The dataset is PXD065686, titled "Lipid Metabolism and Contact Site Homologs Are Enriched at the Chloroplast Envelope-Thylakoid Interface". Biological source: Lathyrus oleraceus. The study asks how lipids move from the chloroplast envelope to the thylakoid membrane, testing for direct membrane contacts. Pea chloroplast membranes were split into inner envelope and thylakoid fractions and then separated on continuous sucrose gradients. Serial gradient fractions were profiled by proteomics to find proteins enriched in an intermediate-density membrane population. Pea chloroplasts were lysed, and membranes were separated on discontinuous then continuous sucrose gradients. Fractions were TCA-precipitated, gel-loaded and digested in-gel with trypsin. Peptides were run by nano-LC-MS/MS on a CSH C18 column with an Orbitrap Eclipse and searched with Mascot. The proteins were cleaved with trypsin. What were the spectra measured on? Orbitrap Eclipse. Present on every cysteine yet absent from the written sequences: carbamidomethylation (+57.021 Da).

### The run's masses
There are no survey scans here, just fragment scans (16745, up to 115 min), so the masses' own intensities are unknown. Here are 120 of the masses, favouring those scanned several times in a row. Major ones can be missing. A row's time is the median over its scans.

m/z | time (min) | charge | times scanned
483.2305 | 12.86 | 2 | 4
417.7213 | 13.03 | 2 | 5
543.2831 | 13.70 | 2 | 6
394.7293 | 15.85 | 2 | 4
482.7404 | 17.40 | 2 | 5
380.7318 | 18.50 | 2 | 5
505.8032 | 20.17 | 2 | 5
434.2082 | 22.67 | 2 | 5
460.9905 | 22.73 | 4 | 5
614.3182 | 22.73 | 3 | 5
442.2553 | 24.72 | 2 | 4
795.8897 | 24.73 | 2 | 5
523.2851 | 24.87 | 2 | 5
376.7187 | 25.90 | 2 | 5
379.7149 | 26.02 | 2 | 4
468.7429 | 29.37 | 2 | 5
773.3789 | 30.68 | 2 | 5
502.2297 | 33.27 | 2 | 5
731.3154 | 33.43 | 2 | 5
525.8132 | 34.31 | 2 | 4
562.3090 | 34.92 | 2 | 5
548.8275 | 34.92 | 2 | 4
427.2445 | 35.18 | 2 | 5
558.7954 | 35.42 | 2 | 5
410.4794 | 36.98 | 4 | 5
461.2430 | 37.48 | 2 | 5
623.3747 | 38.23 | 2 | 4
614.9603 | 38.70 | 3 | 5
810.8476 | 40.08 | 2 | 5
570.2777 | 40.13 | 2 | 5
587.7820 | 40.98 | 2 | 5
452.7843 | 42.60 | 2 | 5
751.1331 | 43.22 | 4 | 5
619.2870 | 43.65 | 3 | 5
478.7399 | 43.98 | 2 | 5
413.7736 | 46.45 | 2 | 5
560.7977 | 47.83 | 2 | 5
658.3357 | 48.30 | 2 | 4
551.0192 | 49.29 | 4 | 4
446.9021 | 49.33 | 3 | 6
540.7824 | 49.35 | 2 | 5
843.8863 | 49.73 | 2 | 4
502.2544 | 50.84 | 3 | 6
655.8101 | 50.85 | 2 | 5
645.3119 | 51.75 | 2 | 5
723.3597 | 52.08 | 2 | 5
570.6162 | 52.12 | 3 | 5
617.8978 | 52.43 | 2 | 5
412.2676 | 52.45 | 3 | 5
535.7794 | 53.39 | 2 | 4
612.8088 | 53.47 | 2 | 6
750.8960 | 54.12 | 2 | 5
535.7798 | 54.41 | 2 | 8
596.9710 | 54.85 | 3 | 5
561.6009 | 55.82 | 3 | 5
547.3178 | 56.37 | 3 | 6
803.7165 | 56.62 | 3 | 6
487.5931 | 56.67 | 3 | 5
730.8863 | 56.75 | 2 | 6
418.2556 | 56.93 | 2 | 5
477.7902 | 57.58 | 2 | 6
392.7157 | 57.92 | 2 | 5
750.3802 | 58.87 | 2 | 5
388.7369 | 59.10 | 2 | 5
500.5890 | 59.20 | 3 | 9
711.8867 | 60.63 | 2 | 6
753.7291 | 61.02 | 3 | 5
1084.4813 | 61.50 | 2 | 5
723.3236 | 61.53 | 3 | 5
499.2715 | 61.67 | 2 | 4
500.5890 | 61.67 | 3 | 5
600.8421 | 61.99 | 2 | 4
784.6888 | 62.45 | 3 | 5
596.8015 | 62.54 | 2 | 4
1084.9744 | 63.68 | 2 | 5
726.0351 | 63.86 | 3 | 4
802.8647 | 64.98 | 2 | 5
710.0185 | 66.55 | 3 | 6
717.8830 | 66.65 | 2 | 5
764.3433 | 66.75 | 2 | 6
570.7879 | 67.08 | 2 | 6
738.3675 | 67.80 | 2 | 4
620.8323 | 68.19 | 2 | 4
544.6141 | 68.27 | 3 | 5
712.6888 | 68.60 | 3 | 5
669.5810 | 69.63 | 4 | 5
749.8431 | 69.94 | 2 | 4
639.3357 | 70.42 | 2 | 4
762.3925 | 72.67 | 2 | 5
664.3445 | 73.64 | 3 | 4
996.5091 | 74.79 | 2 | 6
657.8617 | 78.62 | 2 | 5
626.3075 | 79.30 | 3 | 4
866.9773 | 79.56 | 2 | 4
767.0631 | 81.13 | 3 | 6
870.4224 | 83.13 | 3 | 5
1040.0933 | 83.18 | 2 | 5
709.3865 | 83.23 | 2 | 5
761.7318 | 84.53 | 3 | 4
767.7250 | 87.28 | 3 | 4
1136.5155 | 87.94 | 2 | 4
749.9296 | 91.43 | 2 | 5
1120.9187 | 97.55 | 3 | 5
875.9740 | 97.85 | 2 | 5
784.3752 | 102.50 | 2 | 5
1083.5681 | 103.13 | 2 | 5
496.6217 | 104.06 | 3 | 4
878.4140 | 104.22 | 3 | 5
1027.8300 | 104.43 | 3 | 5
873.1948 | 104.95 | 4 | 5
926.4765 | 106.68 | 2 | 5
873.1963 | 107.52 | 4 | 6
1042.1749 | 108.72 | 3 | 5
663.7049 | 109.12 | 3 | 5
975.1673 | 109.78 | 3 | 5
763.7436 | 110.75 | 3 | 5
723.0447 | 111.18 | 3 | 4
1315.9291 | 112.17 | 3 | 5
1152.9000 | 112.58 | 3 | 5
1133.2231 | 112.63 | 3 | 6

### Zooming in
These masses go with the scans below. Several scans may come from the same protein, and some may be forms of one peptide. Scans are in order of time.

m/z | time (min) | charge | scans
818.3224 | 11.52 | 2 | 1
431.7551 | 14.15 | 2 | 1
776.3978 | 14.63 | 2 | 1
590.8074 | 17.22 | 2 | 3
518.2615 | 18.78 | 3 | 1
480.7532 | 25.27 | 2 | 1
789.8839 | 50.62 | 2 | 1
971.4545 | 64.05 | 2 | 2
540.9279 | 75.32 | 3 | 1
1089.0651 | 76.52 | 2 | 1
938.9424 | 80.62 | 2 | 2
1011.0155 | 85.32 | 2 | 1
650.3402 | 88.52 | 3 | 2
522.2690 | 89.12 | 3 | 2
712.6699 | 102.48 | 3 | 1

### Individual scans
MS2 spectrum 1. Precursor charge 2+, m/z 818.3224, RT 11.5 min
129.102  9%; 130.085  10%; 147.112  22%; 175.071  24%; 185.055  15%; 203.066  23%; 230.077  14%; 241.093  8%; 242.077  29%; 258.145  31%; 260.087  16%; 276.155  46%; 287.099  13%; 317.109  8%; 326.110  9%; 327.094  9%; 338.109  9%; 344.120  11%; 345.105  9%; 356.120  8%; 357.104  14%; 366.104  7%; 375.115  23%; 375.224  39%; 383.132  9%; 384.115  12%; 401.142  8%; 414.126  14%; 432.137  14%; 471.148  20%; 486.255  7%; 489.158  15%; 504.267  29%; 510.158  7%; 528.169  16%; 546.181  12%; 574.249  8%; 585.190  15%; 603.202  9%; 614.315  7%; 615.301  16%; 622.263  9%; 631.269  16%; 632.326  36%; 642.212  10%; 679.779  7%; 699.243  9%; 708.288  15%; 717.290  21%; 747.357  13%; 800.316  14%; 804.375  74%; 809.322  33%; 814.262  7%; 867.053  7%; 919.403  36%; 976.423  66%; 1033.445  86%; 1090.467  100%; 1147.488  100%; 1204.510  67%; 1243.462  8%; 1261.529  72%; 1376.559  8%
Assignment: DSGDGGGGGGDGDQEVEK (99%)
From: signal peptidase I (KIW84_070406, A0A9D4ZUE7)
Assigned peaks: 129.102 is y1-H2O, 130.085 is y1-NH3, 147.112 is y1, 175.071 is a2, 185.055 is b2-H2O, 203.066 is b2, 230.077 is int(GDG), 242.077 is b3-H2O, 258.145 is y2-H2O, 260.087 is b3, 276.155 is y2, 287.099 is int(GDGG), 317.109 is int(SGDG), 345.105 is int(GDGD), 357.104 is b4-H2O, 375.115 is b4, 375.224 is y3, 414.126 is b5-H2O, 432.137 is b5, 471.148 is b6-H2O, 486.255 is y4-H2O, 489.158 is b6, 504.267 is y4, 528.169 is b7-H2O, 546.181 is b7, 574.249 is y12²⁺, 585.190 is b8-H2O, 603.202 is b8, 614.315 is y5-H2O, 615.301 is y5-NH3, 622.263 is y14-H2O²⁺, 631.269 is y14²⁺, 632.326 is y5, 642.212 is b9-H2O, 679.779 is y15-H2O²⁺, 708.288 is y16-H2O²⁺, 717.290 is y16²⁺, 747.357 is y6, 804.375 is y7, 809.322 is p-H2O²⁺, 814.262 is b11-H2O, 919.403 is y8, 976.423 is y9, 1033.445 is y10, 1090.467 is y11, 1147.488 is y12, 1204.510 is y13, 1261.529 is y14, 1376.559 is y15

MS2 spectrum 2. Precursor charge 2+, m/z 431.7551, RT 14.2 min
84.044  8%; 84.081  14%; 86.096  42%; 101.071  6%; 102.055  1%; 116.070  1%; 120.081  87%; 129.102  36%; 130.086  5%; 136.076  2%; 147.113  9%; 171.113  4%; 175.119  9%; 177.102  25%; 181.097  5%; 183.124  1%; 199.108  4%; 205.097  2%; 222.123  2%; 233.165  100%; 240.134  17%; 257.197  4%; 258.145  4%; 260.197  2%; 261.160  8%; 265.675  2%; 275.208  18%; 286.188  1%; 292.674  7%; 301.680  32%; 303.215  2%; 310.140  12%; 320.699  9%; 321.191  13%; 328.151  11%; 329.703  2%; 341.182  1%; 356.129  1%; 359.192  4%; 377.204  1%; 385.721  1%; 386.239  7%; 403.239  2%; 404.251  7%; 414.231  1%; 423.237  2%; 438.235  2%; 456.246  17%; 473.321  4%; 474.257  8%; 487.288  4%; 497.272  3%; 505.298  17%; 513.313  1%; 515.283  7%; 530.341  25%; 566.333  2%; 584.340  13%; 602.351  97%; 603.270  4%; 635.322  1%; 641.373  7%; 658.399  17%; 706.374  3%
Assignment: FIPTEKK (99%)
From: PsbP C-terminal domain-containing protein (KIW84_066365, A0A9D4WJD8)
Assigned peaks: 84.044 is imm. E-H2O, 84.081 is imm. K-NH3, 86.096 is imm. L/I, 102.055 is imm. E, 120.081 is imm. F, 129.102 is y1-H2O, 130.086 is y1-NH3, 147.113 is y1, 171.113 is int(PT-CO), 181.097 is int(PT-H2O), 199.108 is int(PT), 233.165 is a2, 240.134 is int(EK-H2O), 257.197 is y2-H2O, 258.145 is int(EK), 261.160 is b2, 275.208 is y2, 292.674 is y5-H2O²⁺, 301.680 is y5²⁺, 310.140 is int(PTE-H2O), 328.151 is int(PTE), 341.182 is int(TEK-H2O), 359.192 is int(TEK), 386.239 is y3-H2O, 404.251 is y3, 456.246 is int(PTEK), 487.288 is y4-H2O, 505.298 is y4, 584.340 is y5-H2O, 602.351 is y5

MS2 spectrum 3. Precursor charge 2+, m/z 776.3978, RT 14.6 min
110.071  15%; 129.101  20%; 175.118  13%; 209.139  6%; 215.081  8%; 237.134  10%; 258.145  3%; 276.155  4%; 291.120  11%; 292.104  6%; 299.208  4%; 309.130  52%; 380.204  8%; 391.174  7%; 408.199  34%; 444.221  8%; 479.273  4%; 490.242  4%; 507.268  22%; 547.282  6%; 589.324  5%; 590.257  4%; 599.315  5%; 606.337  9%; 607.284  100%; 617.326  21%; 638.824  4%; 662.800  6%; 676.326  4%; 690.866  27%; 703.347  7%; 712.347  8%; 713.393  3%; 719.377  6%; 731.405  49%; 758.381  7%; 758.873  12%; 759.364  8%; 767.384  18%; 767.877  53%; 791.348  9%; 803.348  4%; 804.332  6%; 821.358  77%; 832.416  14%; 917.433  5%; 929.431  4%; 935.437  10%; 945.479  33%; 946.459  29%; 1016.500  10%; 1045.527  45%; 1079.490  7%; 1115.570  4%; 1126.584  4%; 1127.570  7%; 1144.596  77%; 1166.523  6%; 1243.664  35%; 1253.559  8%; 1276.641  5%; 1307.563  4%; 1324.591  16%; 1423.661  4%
Assignment: NGHVVVNGVERDEK (99%)
From: signal peptidase I (KIW84_070406, A0A9D4ZUE7)
Assigned peaks: 110.071 is imm. H, 129.101 is y1-H2O, 209.139 is int(HV-CO), 237.134 is int(HV), 258.145 is y2-H2O, 276.155 is y2, 291.120 is b3-H2O, 292.104 is b3-NH3, 309.130 is b3, 380.204 is a4, 391.174 is b4-NH3, 408.199 is b4, 479.273 is a5, 490.242 is b5-NH3, 507.268 is b5, 547.282 is y4, 606.337 is b6, 638.824 is b12²⁺, 676.326 is y5, 690.866 is y12²⁺, 703.347 is b13²⁺, 719.377 is y13²⁺, 767.877 is p-NH3²⁺, 832.416 is y7, 929.431 is y8-NH3, 946.459 is y8, 1045.527 is y9, 1126.584 is y10-H2O, 1127.570 is y10-NH3, 1144.596 is y10, 1243.664 is y11, 1276.641 is b12

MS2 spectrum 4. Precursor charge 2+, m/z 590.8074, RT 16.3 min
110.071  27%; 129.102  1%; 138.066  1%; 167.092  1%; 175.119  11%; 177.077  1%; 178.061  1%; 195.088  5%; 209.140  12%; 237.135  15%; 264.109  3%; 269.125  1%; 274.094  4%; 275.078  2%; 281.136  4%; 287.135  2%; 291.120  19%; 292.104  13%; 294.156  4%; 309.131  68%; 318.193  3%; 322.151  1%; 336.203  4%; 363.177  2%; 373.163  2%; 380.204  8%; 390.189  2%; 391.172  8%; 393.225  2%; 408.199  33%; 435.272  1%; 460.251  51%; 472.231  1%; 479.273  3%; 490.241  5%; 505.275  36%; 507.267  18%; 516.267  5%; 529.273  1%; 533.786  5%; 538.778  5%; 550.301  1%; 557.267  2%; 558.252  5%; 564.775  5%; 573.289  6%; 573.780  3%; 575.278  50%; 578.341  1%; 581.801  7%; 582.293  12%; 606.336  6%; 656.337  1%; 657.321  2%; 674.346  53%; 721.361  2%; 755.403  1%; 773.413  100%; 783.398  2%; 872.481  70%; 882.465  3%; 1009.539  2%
Compared with scan 3, the neutral mass is about 371.18 Da lighter. The peaks in common include scan 3's b3, b4, b5 and b6. Moved by the same mass, divided by the ion's charge: scan 3's y8 to 575.278 (y5 here), y9 to 674.346 (y6 here), y10 to 773.413 (y7 here), y11 to 872.481 (y8 here), y12²⁺ to 505.275 (y9²⁺ here).
Assignment: NGHVVVN(deam)GVER (99%)
From: signal peptidase I (KIW84_070406, A0A9D4ZUE7)
Assigned peaks: 110.071 is imm. H, 167.092 is int(GH-CO), 175.119 is y1, 195.088 is int(GH), 209.140 is int(HV-CO), 237.135 is int(HV), 281.136 is a3, 287.135 is y2-NH3, 291.120 is b3-H2O, 292.104 is b3-NH3, 294.156 is int(GHV), 309.131 is b3, 336.203 is int(HVV), 380.204 is a4, 390.189 is b4-H2O, 391.172 is b4-NH3, 393.225 is int(GHVV), 408.199 is b4, 435.272 is int(HVVV), 460.251 is y4, 479.273 is a5, 490.241 is b5-NH3, 505.275 is y9²⁺, 507.267 is b5, 533.786 is y10²⁺, 557.267 is y5-H2O, 558.252 is y5-NH3, 575.278 is y5, 578.341 is a6, 581.801 is p-H2O²⁺, 582.293 is p-NH3²⁺, 606.336 is b6, 656.337 is y6-H2O, 657.321 is y6-NH3, 674.346 is y6, 721.361 is b7, 755.403 is y7-H2O, 773.413 is y7, 872.481 is y8, 1009.539 is y9

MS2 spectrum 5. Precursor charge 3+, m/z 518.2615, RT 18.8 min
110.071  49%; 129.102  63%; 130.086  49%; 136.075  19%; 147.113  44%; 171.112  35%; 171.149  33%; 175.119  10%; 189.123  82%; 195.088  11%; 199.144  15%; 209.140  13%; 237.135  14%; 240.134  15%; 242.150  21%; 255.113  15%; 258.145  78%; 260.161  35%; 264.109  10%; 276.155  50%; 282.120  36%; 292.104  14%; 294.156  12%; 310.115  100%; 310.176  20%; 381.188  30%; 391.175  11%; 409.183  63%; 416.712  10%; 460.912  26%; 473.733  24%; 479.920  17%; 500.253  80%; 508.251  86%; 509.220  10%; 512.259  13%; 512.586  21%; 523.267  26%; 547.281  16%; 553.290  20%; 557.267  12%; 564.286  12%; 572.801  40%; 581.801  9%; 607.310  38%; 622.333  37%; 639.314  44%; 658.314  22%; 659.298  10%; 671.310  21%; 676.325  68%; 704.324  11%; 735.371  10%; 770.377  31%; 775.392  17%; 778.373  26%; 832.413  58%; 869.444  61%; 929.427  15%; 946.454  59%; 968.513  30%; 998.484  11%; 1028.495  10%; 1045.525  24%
Relative to scan 3, this peptide measures about 0.98 Da heavier. Recurring here: that scan's y2, y4, y5, y7, y8 and y9. Moved by the same mass, divided by the ion's charge: that scan's b3 to 310.115, b4 to 409.183, b5 to 508.251, b12²⁺ to 639.314.
Assignment: N(deam)GHVVVNGVERDEK (95%)
From: signal peptidase I (KIW84_070406, A0A9D4ZUE7)
Assigned peaks: 110.071 is imm. H, 129.102 is y1-H2O, 130.086 is y1-NH3, 147.113 is y1, 171.149 is int(VV-CO), 195.088 is int(GH), 199.144 is int(VV), 209.140 is int(HV-CO), 237.135 is int(HV), 258.145 is y2-H2O, 276.155 is y2, 282.120 is a3, 292.104 is b3-H2O, 294.156 is int(GHV), 310.115 is b3, 381.188 is a4, 409.183 is b4, 416.712 is y7²⁺, 460.912 is y12³⁺, 473.733 is y8²⁺, 479.920 is y13³⁺, 508.251 is b5, 512.259 is p-H2O³⁺, 512.586 is p-NH3³⁺, 523.267 is y9²⁺, 547.281 is y4, 564.286 is y10-NH3²⁺, 572.801 is y10²⁺, 581.801 is b11²⁺, 622.333 is y11²⁺, 639.314 is b12²⁺, 658.314 is y5-H2O, 659.298 is y5-NH3, 676.325 is y5, 775.392 is y6, 832.413 is y7, 929.427 is y8-NH3, 946.454 is y8, 1028.495 is y9-NH3, 1045.525 is y9

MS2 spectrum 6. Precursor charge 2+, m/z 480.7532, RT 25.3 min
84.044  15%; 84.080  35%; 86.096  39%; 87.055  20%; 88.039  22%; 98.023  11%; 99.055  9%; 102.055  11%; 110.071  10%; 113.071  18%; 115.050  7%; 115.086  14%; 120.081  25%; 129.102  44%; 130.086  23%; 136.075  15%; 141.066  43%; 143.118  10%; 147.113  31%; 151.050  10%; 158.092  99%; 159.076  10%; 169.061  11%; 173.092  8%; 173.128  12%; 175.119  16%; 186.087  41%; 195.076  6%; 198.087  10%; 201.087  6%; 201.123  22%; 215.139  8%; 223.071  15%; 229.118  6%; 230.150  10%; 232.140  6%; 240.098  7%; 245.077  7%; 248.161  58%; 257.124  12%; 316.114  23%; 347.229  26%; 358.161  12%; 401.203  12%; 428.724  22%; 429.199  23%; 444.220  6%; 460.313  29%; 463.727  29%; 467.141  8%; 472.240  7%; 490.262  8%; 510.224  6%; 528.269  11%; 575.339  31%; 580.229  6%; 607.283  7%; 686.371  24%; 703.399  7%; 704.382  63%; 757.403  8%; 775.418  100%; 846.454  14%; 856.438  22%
Assignment: NAAEDLVTK (99%)
From: Uncharacterized protein (KIW84_074098, A0A9D4VSV0)
Assigned peaks: 84.044 is imm. E-H2O, 84.080 is imm. K-NH3, 86.096 is imm. L/I, 87.055 is a1, 88.039 is imm. D, 102.055 is imm. E, 129.102 is y1-H2O, 130.086 is y1-NH3, 147.113 is y1, 158.092 is a2, 169.061 is b2-NH3, 173.092 is int(AE-CO), 173.128 is int(VT-CO), 186.087 is b2, 201.087 is int(AE), 201.123 is int(VT), 229.118 is int(DL), 230.150 is y2-H2O, 240.098 is b3-NH3, 245.077 is int(ED), 248.161 is y2, 257.124 is b3, 316.114 is int(AED), 347.229 is y3, 358.161 is int(EDL), 429.199 is int(AEDL), 460.313 is y4, 472.240 is p-NH3²⁺, 575.339 is y5, 686.371 is y6-H2O, 704.382 is y6, 757.403 is y7-H2O, 775.418 is y7, 846.454 is y8

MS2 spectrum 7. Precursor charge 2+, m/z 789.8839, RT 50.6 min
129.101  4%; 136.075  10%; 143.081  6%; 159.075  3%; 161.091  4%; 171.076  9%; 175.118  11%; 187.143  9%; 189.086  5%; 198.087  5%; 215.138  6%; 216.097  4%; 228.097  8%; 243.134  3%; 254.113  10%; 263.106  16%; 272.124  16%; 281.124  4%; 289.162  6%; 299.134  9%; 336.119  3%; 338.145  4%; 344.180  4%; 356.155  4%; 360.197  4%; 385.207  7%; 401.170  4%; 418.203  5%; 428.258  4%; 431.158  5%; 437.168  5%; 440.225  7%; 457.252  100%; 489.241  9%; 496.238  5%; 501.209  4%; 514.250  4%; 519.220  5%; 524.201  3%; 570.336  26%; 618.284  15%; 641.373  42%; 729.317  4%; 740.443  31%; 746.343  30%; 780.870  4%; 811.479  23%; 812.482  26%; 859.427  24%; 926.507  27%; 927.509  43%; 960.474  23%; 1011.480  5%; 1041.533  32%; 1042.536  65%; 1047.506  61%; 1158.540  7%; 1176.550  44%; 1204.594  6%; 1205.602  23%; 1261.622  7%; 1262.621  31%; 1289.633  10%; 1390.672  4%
Assignment: TSTLESTLQEANER (99%)
From: Uncharacterized protein (KIW84_074098, A0A9D4VSV0)
Assigned peaks: 161.091 is a2, 171.076 is b2-H2O, 175.118 is y1, 189.086 is b2, 272.124 is b3-H2O, 344.180 is int(TLE), 385.207 is b4-H2O, 418.203 is y3, 489.241 is y4, 514.250 is b5-H2O, 618.284 is y5, 729.317 is y6-NH3, 746.343 is y6, 859.427 is y7, 960.474 is y8, 1047.506 is y9, 1158.540 is y10-H2O, 1176.550 is y10, 1289.633 is y11, 1390.672 is y12

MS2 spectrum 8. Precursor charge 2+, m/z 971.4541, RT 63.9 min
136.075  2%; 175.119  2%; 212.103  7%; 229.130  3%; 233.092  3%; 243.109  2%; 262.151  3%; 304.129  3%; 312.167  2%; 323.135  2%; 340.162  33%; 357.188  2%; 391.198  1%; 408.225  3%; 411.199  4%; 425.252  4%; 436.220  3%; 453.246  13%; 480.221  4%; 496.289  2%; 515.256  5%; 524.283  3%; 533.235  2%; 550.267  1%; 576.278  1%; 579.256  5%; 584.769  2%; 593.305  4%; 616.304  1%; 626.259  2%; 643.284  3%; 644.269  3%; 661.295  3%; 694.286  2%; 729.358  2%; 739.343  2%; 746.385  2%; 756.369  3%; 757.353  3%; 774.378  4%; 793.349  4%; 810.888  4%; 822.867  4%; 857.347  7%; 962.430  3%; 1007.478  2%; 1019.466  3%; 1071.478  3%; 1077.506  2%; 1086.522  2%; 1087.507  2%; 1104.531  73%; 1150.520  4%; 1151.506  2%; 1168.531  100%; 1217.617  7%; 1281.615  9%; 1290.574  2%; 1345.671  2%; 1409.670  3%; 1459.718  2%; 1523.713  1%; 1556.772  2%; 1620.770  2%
Assignment: YSAPNQIPTIYDM(ox)QER (99%)
From: PsbP C-terminal domain-containing protein (KIW84_066365, A0A9D4WJD8)
Assigned peaks: 136.075 is imm. Y, 175.119 is y1, 212.103 is int(PN), 233.092 is b2-H2O, 243.109 is int(NQ), 304.129 is b3-H2O, 340.162 is int(PNQ), 411.199 is int(APNQ), 453.246 is int(PNQI), 515.256 is y4-CH4SO, 533.235 is b5, 579.256 is y4, 584.769 is y9²⁺, 643.284 is b6-H2O, 644.269 is b6-NH3, 661.295 is b6, 694.286 is y5, 746.385 is a7, 756.369 is b7-H2O, 757.353 is b7-NH3, 774.378 is b7, 793.349 is y6-CH4SO, 810.888 is y13²⁺, 857.347 is y6, 1007.478 is y8-CH4SO, 1071.478 is y8, 1104.531 is y9-CH4SO, 1150.520 is y9-H2O, 1151.506 is y9-NH3, 1168.531 is y9, 1217.617 is y10-CH4SO, 1281.615 is y10, 1345.671 is y11-CH4SO, 1409.670 is y11, 1459.718 is y12-CH4SO, 1523.713 is y12, 1556.772 is y13-CH4SO, 1620.770 is y13

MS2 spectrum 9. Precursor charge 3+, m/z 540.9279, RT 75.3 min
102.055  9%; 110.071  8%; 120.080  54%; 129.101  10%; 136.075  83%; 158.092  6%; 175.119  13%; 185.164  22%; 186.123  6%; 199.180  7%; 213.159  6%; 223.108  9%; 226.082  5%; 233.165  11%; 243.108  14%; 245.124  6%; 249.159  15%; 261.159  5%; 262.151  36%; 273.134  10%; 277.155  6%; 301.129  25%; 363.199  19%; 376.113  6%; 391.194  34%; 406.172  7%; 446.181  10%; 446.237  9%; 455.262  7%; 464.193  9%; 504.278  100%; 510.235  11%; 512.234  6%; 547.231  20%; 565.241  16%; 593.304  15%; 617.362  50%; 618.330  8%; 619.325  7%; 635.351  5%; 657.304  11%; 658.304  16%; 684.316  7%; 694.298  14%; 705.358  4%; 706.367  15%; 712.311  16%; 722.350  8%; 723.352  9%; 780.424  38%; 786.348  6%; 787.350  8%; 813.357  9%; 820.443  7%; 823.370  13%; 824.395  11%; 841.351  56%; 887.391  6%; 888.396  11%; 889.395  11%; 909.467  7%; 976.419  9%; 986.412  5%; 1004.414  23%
Assignment: HYYTFEYIIESR (99%)
From: PsbP C-terminal domain-containing protein (KIW84_066365, A0A9D4WJD8)
Assigned peaks: 102.055 is imm. E, 110.071 is imm. H, 120.080 is imm. F, 136.075 is imm. Y, 158.092 is y1-NH3, 175.119 is y1, 245.124 is y2-NH3, 249.159 is int(YI-CO), 262.151 is y2, 273.134 is a2, 277.155 is int(YI), 301.129 is b2, 391.194 is y3, 446.181 is b3-H2O, 446.237 is y7-H2O²⁺, 464.193 is b3, 504.278 is y4, 547.231 is b4-H2O, 565.241 is b4, 617.362 is y5, 684.316 is a5, 694.298 is b5-H2O, 712.311 is b5, 780.424 is y6, 813.357 is a6, 841.351 is b6, 909.467 is y7, 976.419 is a7, 986.412 is b7-H2O, 1004.414 is b7
Another precursor seems to contribute: VLNQYLTEFM(ox)STR (3+, m/z 539.94): 213.159 is b2, 363.199 is y3, 455.262 is b4, 510.235 is y4, 657.304 is y5, 786.348 is y6, 887.391 is y7

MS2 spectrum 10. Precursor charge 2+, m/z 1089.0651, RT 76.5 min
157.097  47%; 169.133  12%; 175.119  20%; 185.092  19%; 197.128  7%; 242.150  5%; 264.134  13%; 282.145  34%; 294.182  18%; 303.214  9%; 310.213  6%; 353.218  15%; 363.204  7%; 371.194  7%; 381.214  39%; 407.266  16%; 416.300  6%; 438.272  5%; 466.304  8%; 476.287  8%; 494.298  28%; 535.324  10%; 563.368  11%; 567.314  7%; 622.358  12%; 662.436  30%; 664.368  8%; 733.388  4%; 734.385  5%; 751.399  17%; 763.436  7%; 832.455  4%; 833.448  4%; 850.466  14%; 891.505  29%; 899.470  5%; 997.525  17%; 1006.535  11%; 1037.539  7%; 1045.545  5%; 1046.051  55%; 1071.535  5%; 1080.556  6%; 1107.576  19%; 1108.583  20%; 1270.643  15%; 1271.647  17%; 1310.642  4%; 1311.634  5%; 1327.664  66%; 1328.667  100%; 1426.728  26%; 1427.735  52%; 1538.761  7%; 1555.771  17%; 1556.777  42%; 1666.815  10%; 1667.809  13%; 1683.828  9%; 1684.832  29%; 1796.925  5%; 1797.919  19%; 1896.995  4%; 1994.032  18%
Assignment: SPPVLQEVGYTDNDVFIKR (99%)
From: signal peptidase I (KIW84_070406, A0A9D4ZUE7)
Assigned peaks: 157.097 is a2, 169.133 is int(PV-CO), 175.119 is y1, 185.092 is b2, 197.128 is int(PV), 242.150 is int(LQ), 264.134 is b3-H2O, 282.145 is b3, 294.182 is int(PPV), 303.214 is y2, 310.213 is int(PVL), 353.218 is a4, 363.204 is b4-H2O, 371.194 is int(LQE), 381.214 is b4, 407.266 is int(PPVL), 416.300 is y3, 438.272 is int(PVLQ), 466.304 is a5, 476.287 is b5-H2O, 494.298 is b5, 535.324 is int(PPVLQ), 563.368 is y4, 567.314 is int(PVLQE), 622.358 is b6, 662.436 is y5, 664.368 is int(PPVLQE), 733.388 is b7-H2O, 751.399 is b7, 832.455 is b8-H2O, 833.448 is b8-NH3, 850.466 is b8, 891.505 is y7, 1006.535 is y8, 1045.545 is y18²⁺, 1080.556 is p-NH3²⁺, 1107.576 is y9, 1108.583 is y9 isotope, 1270.643 is y10, 1271.647 is y10 isotope, 1310.642 is y11-NH3, 1327.664 is y11, 1328.667 is y11 isotope, 1426.728 is y12, 1538.761 is y13-NH3, 1555.771 is y13, 1666.815 is y14-NH3, 1667.809 is y14-NH3 isotope, 1683.828 is y14, 1796.925 is y15

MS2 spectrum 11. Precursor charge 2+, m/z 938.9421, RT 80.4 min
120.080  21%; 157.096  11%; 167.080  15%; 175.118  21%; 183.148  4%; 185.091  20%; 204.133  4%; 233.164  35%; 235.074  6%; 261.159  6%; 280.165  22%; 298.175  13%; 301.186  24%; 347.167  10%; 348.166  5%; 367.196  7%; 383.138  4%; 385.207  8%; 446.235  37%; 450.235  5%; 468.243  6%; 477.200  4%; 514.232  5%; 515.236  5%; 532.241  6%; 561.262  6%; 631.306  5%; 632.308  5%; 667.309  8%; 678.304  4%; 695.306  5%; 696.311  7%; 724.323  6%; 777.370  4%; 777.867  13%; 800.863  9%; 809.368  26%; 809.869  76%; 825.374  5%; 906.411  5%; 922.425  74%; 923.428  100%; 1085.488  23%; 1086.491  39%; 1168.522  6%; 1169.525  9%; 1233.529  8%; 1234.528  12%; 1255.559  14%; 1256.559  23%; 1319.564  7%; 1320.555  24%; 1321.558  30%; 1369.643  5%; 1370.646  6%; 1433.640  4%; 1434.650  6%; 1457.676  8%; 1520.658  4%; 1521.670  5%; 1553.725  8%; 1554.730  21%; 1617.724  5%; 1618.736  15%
Assignment: FIPSLSM(ox)YPTYDVGDR (99%)
From: signal peptidase I (KIW84_070406, A0A9D4ZUE7)
Assigned peaks: 120.080 is imm. F, 175.118 is y1, 233.164 is a2, 261.159 is b2, 280.165 is int(IPS-H2O), 298.175 is int(IPS), 347.167 is y3, 385.207 is int(PSLS), 446.235 is y4, 477.200 is int(PTYD), 532.241 is int(PSLSM(ox)), 561.262 is y5, 695.306 is int(PSLSM(ox)Y), 724.323 is y6, 825.374 is y7, 922.425 is y8, 1085.488 is y9, 1168.522 is y10-CH4SO, 1255.559 is y11-CH4SO, 1319.564 is y11

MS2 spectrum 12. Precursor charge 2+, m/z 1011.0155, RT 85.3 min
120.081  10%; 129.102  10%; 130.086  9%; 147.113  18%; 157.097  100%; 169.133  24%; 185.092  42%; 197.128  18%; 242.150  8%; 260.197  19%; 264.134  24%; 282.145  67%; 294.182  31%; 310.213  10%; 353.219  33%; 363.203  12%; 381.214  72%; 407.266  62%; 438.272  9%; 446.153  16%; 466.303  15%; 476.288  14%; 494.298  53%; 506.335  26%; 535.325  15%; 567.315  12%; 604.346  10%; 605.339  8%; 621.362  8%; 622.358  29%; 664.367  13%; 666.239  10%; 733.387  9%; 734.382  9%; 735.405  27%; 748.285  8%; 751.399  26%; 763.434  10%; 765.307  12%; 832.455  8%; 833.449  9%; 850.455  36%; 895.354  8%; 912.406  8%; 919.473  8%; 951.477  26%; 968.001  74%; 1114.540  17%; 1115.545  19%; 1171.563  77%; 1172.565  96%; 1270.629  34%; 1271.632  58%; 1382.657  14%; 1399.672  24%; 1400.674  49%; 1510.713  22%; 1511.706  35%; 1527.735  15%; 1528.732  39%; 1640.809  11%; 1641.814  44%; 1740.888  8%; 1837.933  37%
Against scan 10, this peptide measures about 156.10 Da lighter. The peaks in common include that scan's b2, b3, b4, b5, b6 and b7. Moved by the same mass: scan 10's y2 to 147.113 (y1 here), y3 to 260.197 (y2 here), y4 to 407.266 (y3 here), y5 to 506.335 (y4 here), y7 to 735.405 (y6 here).
Assignment: SPPVLQEVGYTDNDVFIK (99%)
From: signal peptidase I (KIW84_070406, A0A9D4ZUE7)
Assigned peaks: 120.081 is imm. F, 129.102 is y1-H2O, 130.086 is y1-NH3, 147.113 is y1, 157.097 is a2, 169.133 is int(PV-CO), 185.092 is b2, 197.128 is int(PV), 242.150 is int(LQ), 260.197 is y2, 264.134 is b3-H2O, 282.145 is b3, 294.182 is int(PPV), 310.213 is int(PVL), 353.219 is a4, 363.203 is b4-H2O, 381.214 is b4, 407.266 is y3, 438.272 is int(PVLQ), 446.153 is int(TDND), 466.303 is a5, 476.288 is b5-H2O, 494.298 is b5, 506.335 is y4, 535.325 is int(PPVLQ), 567.315 is int(PVLQE), 604.346 is b6-H2O, 621.362 is y5, 622.358 is b6, 664.367 is int(PPVLQE), 733.387 is b7-H2O, 735.405 is y6, 751.399 is b7, 832.455 is b8-H2O, 951.477 is y8, 1114.540 is y9, 1115.545 is y9 isotope, 1171.563 is y10, 1172.565 is y10 isotope, 1270.629 is y11, 1382.657 is b13-H2O, 1399.672 is y12, 1400.674 is b13, 1510.713 is y13-NH3, 1511.706 is y13-NH3 isotope, 1527.735 is y13, 1640.809 is y14

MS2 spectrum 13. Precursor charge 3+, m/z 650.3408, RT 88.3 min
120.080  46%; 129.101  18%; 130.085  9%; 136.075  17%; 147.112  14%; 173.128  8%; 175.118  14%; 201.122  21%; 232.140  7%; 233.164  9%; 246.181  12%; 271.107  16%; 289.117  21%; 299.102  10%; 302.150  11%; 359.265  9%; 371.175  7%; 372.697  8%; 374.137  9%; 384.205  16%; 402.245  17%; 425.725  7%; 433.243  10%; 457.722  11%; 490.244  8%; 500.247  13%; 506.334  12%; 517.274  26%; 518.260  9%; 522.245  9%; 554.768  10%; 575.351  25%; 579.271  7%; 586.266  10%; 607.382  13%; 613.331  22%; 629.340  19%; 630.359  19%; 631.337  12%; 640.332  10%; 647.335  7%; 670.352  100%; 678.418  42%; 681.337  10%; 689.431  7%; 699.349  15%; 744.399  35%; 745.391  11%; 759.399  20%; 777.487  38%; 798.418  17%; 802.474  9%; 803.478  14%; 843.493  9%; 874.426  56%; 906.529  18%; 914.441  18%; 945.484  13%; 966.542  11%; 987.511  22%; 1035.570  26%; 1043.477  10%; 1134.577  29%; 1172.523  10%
Assignment: DIRDLGPM(ox)EEVATFLVK (99%)
From: PsbP C-terminal domain-containing protein (KIW84_066365, A0A9D4WJD8)
Assigned peaks: 120.080 is imm. F, 129.101 is y1-H2O, 130.085 is y1-NH3, 147.112 is y1, 201.122 is a2, 246.181 is y2, 359.265 is y3, 374.137 is int(PM(ox)E), 384.205 is b7²⁺, 433.243 is int(ATFL), 457.722 is b8²⁺, 500.247 is b4, 506.334 is y4, 522.245 is b9²⁺, 607.382 is y5, 613.331 is b5, 640.332 is y11²⁺, 670.352 is b6, 678.418 is y6, 777.487 is y7, 906.529 is y8, 914.441 is b8, 1035.570 is y9, 1043.477 is b9, 1172.523 is b10

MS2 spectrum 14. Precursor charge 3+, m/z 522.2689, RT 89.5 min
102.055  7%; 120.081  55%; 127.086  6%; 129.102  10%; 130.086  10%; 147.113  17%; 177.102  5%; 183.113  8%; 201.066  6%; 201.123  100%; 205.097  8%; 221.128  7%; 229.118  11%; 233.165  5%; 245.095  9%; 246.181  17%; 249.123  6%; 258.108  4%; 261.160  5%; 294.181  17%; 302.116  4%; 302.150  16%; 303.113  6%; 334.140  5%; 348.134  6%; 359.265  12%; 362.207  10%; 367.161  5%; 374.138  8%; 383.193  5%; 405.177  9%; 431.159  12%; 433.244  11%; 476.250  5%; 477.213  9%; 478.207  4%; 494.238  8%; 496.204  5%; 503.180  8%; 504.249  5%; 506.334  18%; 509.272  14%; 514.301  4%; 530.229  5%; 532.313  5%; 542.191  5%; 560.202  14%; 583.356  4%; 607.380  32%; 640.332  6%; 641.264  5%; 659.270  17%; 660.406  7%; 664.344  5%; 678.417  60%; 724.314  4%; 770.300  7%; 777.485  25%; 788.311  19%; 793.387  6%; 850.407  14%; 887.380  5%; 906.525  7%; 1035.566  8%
Relative to scan 13, the neutral mass is about 384.22 Da lighter. Shared peaks include that scan's y3, y4, y5, y6, y7, y8, y9 and y11²⁺. Shifted by that mass: scan 13's b5 to 229.118 (b2 here), b8 to 530.229 (b5 here), b9 to 659.270 (b6 here), b10 to 788.311 (b7 here).
Assignment: DLGPM(ox)EEVATFLVK (99%)
From: PsbP C-terminal domain-containing protein (KIW84_066365, A0A9D4WJD8)
Assigned peaks: 102.055 is imm. E, 120.081 is imm. F, 129.102 is y1-H2O, 130.086 is y1-NH3, 147.113 is y1, 201.123 is a2, 221.128 is int(TF-CO), 229.118 is b2, 233.165 is int(FL-CO), 245.095 is int(PM(ox)), 246.181 is y2, 249.123 is int(TF), 261.160 is int(FL), 302.116 is int(GPM(ox)), 359.265 is y3, 362.207 is int(TFL), 374.138 is int(PM(ox)E), 383.193 is b4, 431.159 is int(GPM(ox)E), 433.244 is int(ATFL), 503.180 is int(PM(ox)EE), 506.334 is y4, 530.229 is b5, 607.380 is y5, 640.332 is y11²⁺, 641.264 is b6-H2O, 659.270 is b6, 660.406 is y6-H2O, 678.417 is y6, 724.314 is b7-CH4SO, 770.300 is b7-H2O, 777.485 is y7, 788.311 is b7, 887.380 is b8, 906.525 is y8, 1035.566 is y9

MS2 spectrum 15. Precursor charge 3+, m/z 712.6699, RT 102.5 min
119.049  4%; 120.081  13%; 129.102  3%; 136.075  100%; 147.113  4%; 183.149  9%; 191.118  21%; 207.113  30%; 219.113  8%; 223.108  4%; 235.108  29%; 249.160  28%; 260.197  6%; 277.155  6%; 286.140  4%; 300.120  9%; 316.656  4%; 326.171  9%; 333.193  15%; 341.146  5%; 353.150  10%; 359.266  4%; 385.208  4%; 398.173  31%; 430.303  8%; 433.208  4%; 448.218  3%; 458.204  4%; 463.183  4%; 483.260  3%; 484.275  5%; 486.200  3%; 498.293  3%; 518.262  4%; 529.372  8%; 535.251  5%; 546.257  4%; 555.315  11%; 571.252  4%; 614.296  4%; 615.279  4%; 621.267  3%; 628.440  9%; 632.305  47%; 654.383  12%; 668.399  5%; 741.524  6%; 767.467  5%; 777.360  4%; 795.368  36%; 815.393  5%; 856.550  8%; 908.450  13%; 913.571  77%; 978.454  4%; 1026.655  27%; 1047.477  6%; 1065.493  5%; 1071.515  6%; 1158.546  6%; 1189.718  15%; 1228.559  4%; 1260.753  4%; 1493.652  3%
Assignment: AFVDPIDGYSYIYPSDWK (99%)
From: PsbP C-terminal domain-containing protein (KIW84_066365, A0A9D4WJD8)
Assigned peaks: 120.081 is imm. F, 129.102 is y1-H2O, 136.075 is imm. Y, 147.113 is y1, 191.118 is a2, 219.113 is b2, 249.160 is int(YI-CO), 277.155 is int(YI), 286.140 is int(IDG), 300.120 is int(PSD), 316.656 is y5²⁺, 326.171 is int(DPI), 333.193 is y2, 433.208 is b4, 448.218 is y3, 463.183 is int(YPSD), 486.200 is int(PSDW), 535.251 is y4, 546.257 is int(PIDGY), 614.296 is y5-H2O, 615.279 is y5-NH3, 632.305 is y5, 777.360 is y6-H2O, 795.368 is y6, 815.393 is b8, 908.450 is y7, 978.454 is b9, 1047.477 is b10-H2O, 1065.493 is b10, 1071.515 is y8, 1158.546 is y9, 1228.559 is b11, 1493.652 is y12
Another precursor seems to contribute: YAYIGDIVVAVIK (2+, m/z 712.41): 235.108 is b2, 260.197 is y2, 359.266 is y3, 398.173 is b3, 430.303 is y4, 529.372 is y5, 628.440 is y6, 741.524 is y7, 856.550 is y8, 913.571 is y9, 1026.655 is y10, 1189.718 is y11, 1260.753 is y12

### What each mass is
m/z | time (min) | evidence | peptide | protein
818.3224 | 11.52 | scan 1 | DSGDGGGGGGDGDQEVEK | signal peptidase I (A0A9D4ZUE7)
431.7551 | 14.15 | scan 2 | FIPTEKK | PsbP C-terminal domain-containing protein (A0A9D4WJD8)
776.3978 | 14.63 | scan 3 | NGHVVVNGVERDEK | signal peptidase I (A0A9D4ZUE7)
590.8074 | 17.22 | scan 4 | NGHVVVN(deam)GVER | signal peptidase I (A0A9D4ZUE7)
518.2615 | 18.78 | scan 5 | N(deam)GHVVVNGVERDEK | signal peptidase I (A0A9D4ZUE7)
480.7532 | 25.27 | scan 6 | NAAEDLVTK | Uncharacterized protein (A0A9D4VSV0)
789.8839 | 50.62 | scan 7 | TSTLESTLQEANER | Uncharacterized protein (A0A9D4VSV0)
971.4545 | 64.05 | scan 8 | YSAPNQIPTIYDM(ox)QER | PsbP C-terminal domain-containing protein (A0A9D4WJD8)
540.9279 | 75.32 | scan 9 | HYYTFEYIIESR | PsbP C-terminal domain-containing protein (A0A9D4WJD8)
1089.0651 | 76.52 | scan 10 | SPPVLQEVGYTDNDVFIKR | signal peptidase I (A0A9D4ZUE7)
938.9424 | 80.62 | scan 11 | FIPSLSM(ox)YPTYDVGDR | signal peptidase I (A0A9D4ZUE7)
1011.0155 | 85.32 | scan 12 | SPPVLQEVGYTDNDVFIK | signal peptidase I (A0A9D4ZUE7)
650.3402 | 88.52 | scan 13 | DIRDLGPM(ox)EEVATFLVK | PsbP C-terminal domain-containing protein (A0A9D4WJD8)
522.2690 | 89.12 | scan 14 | DLGPM(ox)EEVATFLVK | PsbP C-terminal domain-containing protein (A0A9D4WJD8)
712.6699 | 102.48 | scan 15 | AFVDPIDGYSYIYPSDWK | PsbP C-terminal domain-containing protein (A0A9D4WJD8)

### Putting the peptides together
- Scans 1, 3, 4, 5, 10, 11 and 12: 6 peptides of signal peptidase I (KIW84_070406, A0A9D4ZUE7). These scans cover residues 86-103, 144-159, 182-200 and 213-226 of its 310 residues.
- Scans 2, 8, 9, 13, 14 and 15: 6 peptides of PsbP C-terminal domain-containing protein (KIW84_066365, A0A9D4WJD8). These scans cover residues 86-103, 128-151, 154-169 and 175-186 of its 234 residues.
- Scans 6 and 7: 2 peptides of Uncharacterized protein (KIW84_074098, A0A9D4VSV0). These scans cover residues 681-694 and 1075-1083 of its 1360 residues.